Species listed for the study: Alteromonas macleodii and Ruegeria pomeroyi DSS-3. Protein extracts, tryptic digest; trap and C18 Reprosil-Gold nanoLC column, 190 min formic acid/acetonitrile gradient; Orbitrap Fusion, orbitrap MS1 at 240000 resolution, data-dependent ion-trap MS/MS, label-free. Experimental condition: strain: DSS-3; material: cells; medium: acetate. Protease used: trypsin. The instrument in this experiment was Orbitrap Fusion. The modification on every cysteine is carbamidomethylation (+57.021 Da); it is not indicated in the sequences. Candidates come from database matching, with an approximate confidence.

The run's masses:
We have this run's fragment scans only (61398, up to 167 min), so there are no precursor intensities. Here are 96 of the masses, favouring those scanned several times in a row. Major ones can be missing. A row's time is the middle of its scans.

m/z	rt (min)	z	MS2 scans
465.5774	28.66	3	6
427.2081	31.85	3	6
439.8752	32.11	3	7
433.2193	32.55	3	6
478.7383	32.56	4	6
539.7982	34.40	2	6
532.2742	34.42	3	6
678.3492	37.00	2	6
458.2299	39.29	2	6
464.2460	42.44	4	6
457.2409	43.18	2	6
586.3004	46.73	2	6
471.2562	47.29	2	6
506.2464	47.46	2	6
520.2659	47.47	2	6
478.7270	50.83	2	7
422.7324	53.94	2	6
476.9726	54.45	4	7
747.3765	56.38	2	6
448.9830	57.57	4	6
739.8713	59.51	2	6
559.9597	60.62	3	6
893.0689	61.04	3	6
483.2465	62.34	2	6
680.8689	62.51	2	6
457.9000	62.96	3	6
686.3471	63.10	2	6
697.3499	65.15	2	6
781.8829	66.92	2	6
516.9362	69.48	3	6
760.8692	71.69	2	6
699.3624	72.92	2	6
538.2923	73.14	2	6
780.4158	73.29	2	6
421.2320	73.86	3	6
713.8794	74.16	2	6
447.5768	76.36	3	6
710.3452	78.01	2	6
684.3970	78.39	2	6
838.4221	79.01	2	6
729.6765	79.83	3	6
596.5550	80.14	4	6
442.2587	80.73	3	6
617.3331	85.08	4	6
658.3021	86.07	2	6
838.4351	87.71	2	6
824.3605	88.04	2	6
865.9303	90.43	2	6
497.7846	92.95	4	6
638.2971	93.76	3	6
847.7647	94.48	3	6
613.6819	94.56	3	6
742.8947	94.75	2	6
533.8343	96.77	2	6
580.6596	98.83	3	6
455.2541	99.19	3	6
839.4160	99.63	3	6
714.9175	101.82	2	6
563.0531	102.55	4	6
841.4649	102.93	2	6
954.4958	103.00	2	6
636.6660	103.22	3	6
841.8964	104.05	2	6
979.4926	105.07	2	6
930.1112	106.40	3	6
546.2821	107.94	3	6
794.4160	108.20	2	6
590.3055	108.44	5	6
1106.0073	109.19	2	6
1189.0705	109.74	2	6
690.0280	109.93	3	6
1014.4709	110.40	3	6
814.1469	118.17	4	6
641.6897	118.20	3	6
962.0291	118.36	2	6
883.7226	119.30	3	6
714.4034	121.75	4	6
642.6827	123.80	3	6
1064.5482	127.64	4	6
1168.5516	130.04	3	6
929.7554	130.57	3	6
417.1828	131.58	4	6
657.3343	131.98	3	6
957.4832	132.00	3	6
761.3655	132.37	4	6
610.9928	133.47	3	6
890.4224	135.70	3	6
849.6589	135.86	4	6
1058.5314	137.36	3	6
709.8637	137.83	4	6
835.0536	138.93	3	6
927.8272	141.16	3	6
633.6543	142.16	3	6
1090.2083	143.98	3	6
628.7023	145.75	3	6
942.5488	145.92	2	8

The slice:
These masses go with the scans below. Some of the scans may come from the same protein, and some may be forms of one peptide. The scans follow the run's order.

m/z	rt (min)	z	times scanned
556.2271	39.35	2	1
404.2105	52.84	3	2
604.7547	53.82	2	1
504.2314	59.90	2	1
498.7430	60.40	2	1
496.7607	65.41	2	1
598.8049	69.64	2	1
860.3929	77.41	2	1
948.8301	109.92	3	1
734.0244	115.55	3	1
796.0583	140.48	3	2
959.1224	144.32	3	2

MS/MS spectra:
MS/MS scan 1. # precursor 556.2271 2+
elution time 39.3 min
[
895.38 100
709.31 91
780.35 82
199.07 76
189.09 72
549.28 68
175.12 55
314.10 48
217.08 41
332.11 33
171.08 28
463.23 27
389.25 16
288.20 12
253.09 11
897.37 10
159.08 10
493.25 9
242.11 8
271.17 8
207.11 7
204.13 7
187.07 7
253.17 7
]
Peak labels: y1 175.12 | y2 288.20 | y3 389.25 | y4 549.28 | y5 709.31 | y6 780.35 | y7 895.38 | b2 217.08 | b3 332.11 | y2-NH3 271.17 | b2-H2O 199.07 | b3-H2O 314.10 | a2 189.09 | internal DA-CO 159.08 | internal DA 187.07
Best hit: DTDACCTLR - secure
Source protein: Adenosine 5'-phosphosulfate reductase (cysH, Q5LQ61)

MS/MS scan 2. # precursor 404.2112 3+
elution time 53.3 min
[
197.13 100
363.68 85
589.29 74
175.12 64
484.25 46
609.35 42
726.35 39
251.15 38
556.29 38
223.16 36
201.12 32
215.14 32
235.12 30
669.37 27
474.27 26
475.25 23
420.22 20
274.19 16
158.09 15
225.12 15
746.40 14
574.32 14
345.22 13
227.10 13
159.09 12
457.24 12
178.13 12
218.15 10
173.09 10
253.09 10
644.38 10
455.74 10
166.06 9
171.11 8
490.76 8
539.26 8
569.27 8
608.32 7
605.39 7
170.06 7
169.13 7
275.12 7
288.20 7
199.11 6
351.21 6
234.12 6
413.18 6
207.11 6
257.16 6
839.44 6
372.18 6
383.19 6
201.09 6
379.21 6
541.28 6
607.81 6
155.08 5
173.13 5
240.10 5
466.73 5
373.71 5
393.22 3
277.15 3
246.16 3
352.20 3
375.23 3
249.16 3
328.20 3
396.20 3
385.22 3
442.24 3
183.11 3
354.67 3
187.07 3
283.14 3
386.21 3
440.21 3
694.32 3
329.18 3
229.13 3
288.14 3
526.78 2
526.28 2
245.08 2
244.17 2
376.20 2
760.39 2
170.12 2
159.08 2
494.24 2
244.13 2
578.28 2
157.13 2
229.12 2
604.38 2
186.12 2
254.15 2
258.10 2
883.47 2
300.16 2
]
Peak labels: y1 175.12 | y2 274.19 | y3 345.22 | y4 474.27 | y5 589.29 | y6 726.35 | y6++ 363.68 | y7 839.44 | y7++ 420.22 | y8++ 455.74 | y9++ 484.25 | b3 300.16 | y1-NH3 158.09 | y2-NH3 257.16 | y3-NH3 328.20 | y4-NH3 457.24 | y6-H2O++ 354.67 | b2-H2O 225.12 | a2 215.14 | internal IG 171.11 | internal EA-CO 173.09 | internal EA 201.09 | internal LH-CO 223.16 | internal DE 245.08 | internal LH 251.15 | internal HD 253.09 | internal GALH 379.21
Best hit: EIGALHDEAVR via the M+1 peak - secure
Source protein: Glycosyl transferase, group 2 family protein (SPO2647, Q5LQ49)

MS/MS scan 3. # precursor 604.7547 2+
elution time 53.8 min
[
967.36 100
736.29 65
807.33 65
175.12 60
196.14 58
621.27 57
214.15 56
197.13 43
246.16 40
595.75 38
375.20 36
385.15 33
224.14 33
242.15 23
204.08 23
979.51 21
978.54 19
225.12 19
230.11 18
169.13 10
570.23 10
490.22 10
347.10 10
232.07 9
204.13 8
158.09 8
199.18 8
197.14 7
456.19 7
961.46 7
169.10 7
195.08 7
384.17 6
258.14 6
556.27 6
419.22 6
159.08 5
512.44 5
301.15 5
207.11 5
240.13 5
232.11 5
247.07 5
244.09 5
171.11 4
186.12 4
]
Peak labels: y1 175.12 | y2 246.16 | y3 375.20 | y4 490.22 | y5 621.27 | y6 736.29 | y7 807.33 | y8 967.36 | b2 242.15 | y1-NH3 158.09 | b2-H2O 224.14 | b2-NH3 225.12 | b3-H2O 384.17 | b3-NH3 385.15 | b4-NH3 456.19 | b5-H2O 570.23 | a2 214.15 | prec-H2O++ 595.75 | internal CA-CO 204.08 | internal CA 232.07 | internal DM 247.07 | internal CAD 347.10
Best hit: QLCADMDEAR - secure
Source protein: Peptide chain release factor 1 (prfA, Q5LQM7)

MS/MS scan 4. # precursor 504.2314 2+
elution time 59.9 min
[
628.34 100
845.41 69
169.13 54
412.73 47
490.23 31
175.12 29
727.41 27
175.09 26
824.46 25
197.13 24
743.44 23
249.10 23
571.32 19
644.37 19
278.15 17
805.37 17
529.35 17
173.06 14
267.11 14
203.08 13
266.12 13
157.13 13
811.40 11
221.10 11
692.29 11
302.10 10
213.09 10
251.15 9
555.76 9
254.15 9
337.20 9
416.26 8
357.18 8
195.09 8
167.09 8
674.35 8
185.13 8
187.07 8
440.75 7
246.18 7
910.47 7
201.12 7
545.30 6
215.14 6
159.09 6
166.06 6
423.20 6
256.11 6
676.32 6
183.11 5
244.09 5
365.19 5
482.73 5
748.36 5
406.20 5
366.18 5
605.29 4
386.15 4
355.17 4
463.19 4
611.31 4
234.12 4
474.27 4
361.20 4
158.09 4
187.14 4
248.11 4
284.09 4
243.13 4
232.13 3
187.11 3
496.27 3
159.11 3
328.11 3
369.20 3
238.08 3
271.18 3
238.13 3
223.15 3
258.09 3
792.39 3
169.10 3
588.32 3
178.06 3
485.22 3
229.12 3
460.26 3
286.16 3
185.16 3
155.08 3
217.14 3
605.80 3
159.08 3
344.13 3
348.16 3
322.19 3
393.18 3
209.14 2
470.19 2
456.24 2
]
Peak labels: y2 278.15 | y3 393.18 | y4 490.23 | y6 692.29 | y7 805.37 | b2 203.08 | a2 175.09
Best hit: AMLSDPDMK - favoured
Source protein: Peptide chain release factor 1 (prfA, Q5LQM7), if the peptide is right
Another precursor seems to contribute: LAPVGPGIER, 2+, precursor 504.79. Ions: y1 175.12 | b2 185.13 | y4 474.27 | y5 571.32 | y6 628.34 | y7 727.41 | y8 824.46

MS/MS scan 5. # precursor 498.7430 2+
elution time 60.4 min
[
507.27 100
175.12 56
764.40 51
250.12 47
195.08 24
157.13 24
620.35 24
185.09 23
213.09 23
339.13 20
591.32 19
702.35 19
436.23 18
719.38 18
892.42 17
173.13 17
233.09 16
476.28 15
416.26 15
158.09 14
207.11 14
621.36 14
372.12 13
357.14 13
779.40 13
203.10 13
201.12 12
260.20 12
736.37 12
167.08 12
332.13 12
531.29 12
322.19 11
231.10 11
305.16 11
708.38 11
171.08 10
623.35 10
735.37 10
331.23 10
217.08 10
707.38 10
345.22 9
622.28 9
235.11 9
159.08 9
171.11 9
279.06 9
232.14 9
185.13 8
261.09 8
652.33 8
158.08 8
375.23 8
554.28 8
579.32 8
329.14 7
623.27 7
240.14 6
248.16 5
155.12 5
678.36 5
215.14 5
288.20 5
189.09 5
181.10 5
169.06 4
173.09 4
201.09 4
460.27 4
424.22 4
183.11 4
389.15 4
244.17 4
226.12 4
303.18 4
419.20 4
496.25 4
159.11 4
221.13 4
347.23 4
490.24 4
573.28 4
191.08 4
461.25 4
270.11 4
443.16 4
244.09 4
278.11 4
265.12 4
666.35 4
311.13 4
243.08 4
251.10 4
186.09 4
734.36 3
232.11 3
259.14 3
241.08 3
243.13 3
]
Peak labels: y2 260.20 | y3 331.23 | y4 460.27 | y5 591.32 | y6 719.38 | b2 278.11 | y6-NH3 702.35 | b2-NH3 261.09 | b3-NH3 389.15 | a2 250.12
Best hit: NYQMEALK - probable
Source protein: Glycosyl transferase, group 2 family protein (SPO2647, Q5LQ49)
Another precursor seems to contribute: TDTFDQIR, 2+, precursor 498.24. Ions: y1 175.12 | b2 217.08 | y2 288.20 | y3 416.26 | y4 531.29 | y5 678.36 | y6 779.40

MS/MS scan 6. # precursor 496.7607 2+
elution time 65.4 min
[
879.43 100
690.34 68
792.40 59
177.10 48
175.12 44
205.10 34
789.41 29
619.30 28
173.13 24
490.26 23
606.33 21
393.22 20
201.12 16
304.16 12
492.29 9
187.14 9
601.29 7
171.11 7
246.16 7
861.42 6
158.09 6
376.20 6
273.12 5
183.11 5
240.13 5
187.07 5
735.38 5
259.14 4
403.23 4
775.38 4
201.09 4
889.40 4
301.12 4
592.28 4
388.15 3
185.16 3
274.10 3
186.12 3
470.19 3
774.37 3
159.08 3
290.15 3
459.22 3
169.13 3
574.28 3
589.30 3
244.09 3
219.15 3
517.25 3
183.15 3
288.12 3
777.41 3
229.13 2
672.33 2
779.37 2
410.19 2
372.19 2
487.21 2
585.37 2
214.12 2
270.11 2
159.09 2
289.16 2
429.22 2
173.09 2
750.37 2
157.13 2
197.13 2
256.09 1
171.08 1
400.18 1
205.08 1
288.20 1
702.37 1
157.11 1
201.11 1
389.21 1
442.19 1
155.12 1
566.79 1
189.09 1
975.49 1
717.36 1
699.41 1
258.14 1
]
Peak labels: y1 175.12 | y2 246.16 | y3 393.22 | y4 492.29 | y5 606.33 | y6 735.38 | y7 792.40 | y8 879.43 | b2 201.12 | b3 258.14 | y1-H2O 157.11 | y1-NH3 158.09 | y2-NH3 229.13 | y3-NH3 376.20 | y6-H2O 717.36 | y7-NH3 775.38 | y8-H2O 861.42 | b2-H2O 183.11 | b3-H2O 240.13 | a2 173.13 | internal GE-CO 159.08 | internal NV-CO 186.12 | internal GE 187.07 | internal NV 214.12 | internal EN 244.09 | internal SGE-H2O 256.09 | internal SGE 274.10 | internal GEN 301.12 | internal SGEN 388.15 | internal GENV 400.18
Best hit: ISGENVFAR - secure
Source protein: Peptide chain release factor 1 (prfA, Q5LQM7)

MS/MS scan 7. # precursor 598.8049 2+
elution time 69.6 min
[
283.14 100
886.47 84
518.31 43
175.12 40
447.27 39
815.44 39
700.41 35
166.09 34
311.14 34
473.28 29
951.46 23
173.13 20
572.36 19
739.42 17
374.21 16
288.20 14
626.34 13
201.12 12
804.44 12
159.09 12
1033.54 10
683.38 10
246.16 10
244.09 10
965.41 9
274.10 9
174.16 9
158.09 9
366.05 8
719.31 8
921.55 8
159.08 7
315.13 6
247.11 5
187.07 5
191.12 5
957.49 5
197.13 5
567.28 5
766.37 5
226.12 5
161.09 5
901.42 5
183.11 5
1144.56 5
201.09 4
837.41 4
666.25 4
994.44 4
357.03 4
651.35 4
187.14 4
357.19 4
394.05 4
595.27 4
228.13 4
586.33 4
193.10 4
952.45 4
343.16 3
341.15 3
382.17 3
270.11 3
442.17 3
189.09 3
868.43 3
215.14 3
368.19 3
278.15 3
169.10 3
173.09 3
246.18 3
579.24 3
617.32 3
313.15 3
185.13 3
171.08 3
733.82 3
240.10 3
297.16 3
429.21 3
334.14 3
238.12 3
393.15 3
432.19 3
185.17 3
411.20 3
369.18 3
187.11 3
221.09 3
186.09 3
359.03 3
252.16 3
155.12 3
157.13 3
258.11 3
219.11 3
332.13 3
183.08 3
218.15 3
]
Peak labels: y1 175.12 | y2 246.16 | y3 374.21 | y4 473.28 | y5 572.36 | y6 700.41 | y7 815.44 | y8 886.47 | y9 1033.54 | b2 311.14 | b3 382.17 | b8 951.46 | y1-NH3 158.09 | y3-NH3 357.19 | y6-NH3 683.38 | a2 283.14 | internal AD-CO 159.08 | internal AD 187.07 | internal FA-CO 191.12 | internal FA 219.11 | internal QV 228.13 | internal DQ 244.09 | internal ADQ 315.13 | internal FAD 334.14 | internal DQV 343.16
Best hit: YFADQVVQAR - secure
Source protein: 5-carboxy-2-hydroxymuconate semialdehyde dehydrogenase (hpcC, Q5LLJ2)

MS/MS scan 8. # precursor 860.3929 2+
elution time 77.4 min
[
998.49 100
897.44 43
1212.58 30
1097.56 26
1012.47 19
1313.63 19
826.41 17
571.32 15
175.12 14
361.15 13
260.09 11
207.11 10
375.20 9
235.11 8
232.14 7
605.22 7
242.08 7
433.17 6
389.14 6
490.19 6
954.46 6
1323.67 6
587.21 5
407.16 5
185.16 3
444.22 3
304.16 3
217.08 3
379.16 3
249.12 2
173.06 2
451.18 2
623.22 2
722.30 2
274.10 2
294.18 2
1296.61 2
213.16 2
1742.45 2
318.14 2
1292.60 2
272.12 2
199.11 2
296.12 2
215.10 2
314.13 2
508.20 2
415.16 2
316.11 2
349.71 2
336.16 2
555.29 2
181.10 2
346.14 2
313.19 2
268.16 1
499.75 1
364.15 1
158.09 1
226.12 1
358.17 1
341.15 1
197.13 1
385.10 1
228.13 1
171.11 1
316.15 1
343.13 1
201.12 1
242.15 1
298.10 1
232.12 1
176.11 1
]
Peak labels: none
Best hit: no confident match

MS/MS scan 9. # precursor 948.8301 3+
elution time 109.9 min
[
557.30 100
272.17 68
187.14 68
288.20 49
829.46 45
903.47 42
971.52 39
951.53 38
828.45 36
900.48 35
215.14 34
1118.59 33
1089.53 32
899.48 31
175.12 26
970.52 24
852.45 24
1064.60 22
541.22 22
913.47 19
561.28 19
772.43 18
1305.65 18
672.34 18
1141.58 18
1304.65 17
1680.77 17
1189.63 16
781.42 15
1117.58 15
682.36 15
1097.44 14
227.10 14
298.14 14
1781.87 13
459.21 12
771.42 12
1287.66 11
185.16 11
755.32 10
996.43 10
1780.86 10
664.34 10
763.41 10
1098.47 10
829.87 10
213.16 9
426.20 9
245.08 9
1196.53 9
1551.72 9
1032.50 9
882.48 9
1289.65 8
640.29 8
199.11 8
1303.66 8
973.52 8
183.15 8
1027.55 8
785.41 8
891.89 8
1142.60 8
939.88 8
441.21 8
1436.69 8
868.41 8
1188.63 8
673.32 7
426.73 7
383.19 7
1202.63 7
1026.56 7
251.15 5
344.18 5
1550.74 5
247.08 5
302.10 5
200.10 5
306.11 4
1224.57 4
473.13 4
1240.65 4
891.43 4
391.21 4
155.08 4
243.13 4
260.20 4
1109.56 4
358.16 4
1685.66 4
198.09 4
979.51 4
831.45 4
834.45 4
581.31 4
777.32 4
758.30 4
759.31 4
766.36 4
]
Peak labels: y1 175.12 | y2 288.20 | y5 557.30 | y6 672.34 | y7 785.41 | y8 913.47 | y9 1026.56 | y10 1141.58 | y11 1240.65 | y16 1780.86 | b2 251.15 | b6 581.31 | b7 682.36 | b8 781.42 | b8++ 391.21 | b9 852.45 | b9++ 426.73 | b10 951.53 | b11 1064.60 | b7-H2O 664.34 | b8-H2O 763.41 | b9-H2O 834.45 | internal PEA 298.14 | internal IDPG 383.19 | internal PEAQ 426.20 | internal PEAQDV 640.29 | y16 M+1 1781.87
Best hit: IHTSAATVAVLPEAQDVDIQIDPGDIR - secure
Source protein: Peptide chain release factor 1 (prfA, Q5LQM7)

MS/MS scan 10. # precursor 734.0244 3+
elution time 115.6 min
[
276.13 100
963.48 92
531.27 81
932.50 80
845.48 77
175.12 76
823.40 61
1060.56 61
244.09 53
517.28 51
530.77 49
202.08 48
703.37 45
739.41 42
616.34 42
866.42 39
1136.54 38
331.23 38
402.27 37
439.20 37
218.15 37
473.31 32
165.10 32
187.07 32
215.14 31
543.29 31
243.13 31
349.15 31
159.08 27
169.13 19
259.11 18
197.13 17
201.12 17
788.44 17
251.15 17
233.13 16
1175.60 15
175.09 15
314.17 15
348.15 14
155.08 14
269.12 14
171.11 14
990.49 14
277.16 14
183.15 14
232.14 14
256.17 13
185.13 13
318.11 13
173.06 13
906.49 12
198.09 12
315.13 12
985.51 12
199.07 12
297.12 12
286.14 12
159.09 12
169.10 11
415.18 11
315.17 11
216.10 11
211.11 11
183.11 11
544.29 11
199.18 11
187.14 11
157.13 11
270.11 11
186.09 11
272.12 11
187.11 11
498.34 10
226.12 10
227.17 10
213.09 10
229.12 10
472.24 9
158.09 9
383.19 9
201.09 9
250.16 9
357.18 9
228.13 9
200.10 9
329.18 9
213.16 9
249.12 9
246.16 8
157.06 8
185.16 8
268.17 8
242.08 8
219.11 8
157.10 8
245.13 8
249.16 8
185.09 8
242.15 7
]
Peak labels: y2 218.15 | y3 331.23 | y4 402.27 | y5 473.31 | y8 788.44 | y9 845.48 | y10 932.50 | y12 1060.56 | y13 1175.60 | b2 276.13 | b3 439.20 | b7 823.40 | y2-NH3 201.12 | y11-H2O 985.51 | b2-NH3 259.11 | internal GAS-H2O 198.09 | internal GAS 216.10 | internal ADG 244.09 | internal IAA 256.17 | internal EAA 272.12 | internal LEA 314.17 | internal ADGA 315.13 | internal MAD 318.11
Best hit: FQYLEAAMADGASGSDIAALAK - secure
Source protein: Peptide chain release factor 1 (prfA, Q5LQM7)
Another precursor seems to contribute: SNFLLHYNFPPYSVGEVGR, 3+, precursor 732.70. Ions: y1 175.12 | b2 202.08 | y2 232.14 | b3 349.15 | y5 517.28 | y6 616.34 | y7 703.37 | y9 963.48

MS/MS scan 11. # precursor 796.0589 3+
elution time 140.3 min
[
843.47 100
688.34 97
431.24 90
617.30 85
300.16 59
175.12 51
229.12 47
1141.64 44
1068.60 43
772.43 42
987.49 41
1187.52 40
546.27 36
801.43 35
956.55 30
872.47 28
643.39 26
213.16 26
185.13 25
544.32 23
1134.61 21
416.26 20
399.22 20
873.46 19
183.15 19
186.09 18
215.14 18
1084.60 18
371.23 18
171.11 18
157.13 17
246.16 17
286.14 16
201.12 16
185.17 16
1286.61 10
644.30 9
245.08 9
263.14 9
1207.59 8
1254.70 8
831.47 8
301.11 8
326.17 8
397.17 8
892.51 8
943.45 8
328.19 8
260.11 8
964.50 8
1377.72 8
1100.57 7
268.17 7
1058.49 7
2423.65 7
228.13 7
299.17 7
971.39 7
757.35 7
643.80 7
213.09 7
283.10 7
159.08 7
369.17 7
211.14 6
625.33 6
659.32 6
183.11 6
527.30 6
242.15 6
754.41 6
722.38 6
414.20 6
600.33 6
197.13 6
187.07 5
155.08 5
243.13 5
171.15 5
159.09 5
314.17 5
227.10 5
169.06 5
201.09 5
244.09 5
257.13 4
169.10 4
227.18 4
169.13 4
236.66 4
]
Peak labels: y1 175.12 | y2 246.16 | y4 431.24 | y5 546.27 | y6 617.30 | y7 688.34 | y8 801.43 | y9 872.47 | y10 987.49 | y11 1100.57 | y12++ 600.33 | b2 229.12 | b3 300.16 | b4 399.22 | b9 943.45 | b10 1058.49 | b11 1187.52 | b12 1286.61 | y4-NH3 414.20 | a2 201.12 | a4 371.23 | internal AL-CO 157.13 | internal DA-CO 159.08 | internal AV 171.11 | internal AL 185.13 | internal VI-CO 185.17 | internal QG 186.09 | internal DA 187.07 | internal VI 213.16 | internal ADG 244.09 | internal DE 245.08 | internal GQA 257.13 | internal MQ 260.11 | internal DAV 286.14 | internal QGD 301.11 | internal VID 328.19
Best hit: LDAVMQGDLDEVIDALAADGQAR - secure
Source protein: Peptide chain release factor 1 (prfA, Q5LQM7)
Another precursor seems to contribute: GGKPLDGPLEVALGQLAEVQGLAR, 3+, precursor 796.78. Ions: y4 416.26 | y5 544.32 | b7 625.33 | y6 643.39 | y8 843.47 | y9 956.55 | b10 964.50 | b12 1134.61 | y11 1141.64

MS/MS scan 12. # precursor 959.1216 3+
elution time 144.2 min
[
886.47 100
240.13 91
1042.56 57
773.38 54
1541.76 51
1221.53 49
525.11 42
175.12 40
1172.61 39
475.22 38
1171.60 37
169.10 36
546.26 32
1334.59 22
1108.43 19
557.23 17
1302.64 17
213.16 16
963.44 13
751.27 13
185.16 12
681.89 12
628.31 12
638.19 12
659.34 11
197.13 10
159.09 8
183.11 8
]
Peak labels: none
Best hit: unassigned

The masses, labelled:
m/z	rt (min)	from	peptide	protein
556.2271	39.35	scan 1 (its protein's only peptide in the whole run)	DTDACCTLR	cysH (rests on one peptide)
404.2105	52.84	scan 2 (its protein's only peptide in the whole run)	EIGALHDEAVR via the M+1 peak	Glycosyl transferase, group 2 family protein (Q5LQ49) (rests on one peptide)
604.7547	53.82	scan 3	QLCADMDEAR	prfA
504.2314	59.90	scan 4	AMLSDPDMK (uncertain)	prfA, if the peptide is right
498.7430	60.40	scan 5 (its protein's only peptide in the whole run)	NYQMEALK	Glycosyl transferase, group 2 family protein (Q5LQ49) (rests on one peptide)
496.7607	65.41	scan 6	ISGENVFAR	prfA
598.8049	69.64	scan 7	YFADQVVQAR	hpcC
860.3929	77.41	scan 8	unknown	-
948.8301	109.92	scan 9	IHTSAATVAVLPEAQDVDIQIDPGDIR	prfA
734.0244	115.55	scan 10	FQYLEAAMADGASGSDIAALAK	prfA
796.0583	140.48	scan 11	LDAVMQGDLDEVIDALAADGQAR	prfA
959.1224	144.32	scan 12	unknown	-

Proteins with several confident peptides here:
- Scans 2 and 5: 2 peptides of Glycosyl transferase, group 2 family protein (SPO2647, Q5LQ49). These scans cover residues 129-136 and 353-363 of its 405 residues.
- Scans 3, 6, 9, 10 and 11: 5 peptides of Peptide chain release factor 1 (prfA, Q5LQM7). These scans cover residues 14-35, 52-61, 161-169, 191-217 and 322-344 of its 351 residues. Scan 4 may belong here too.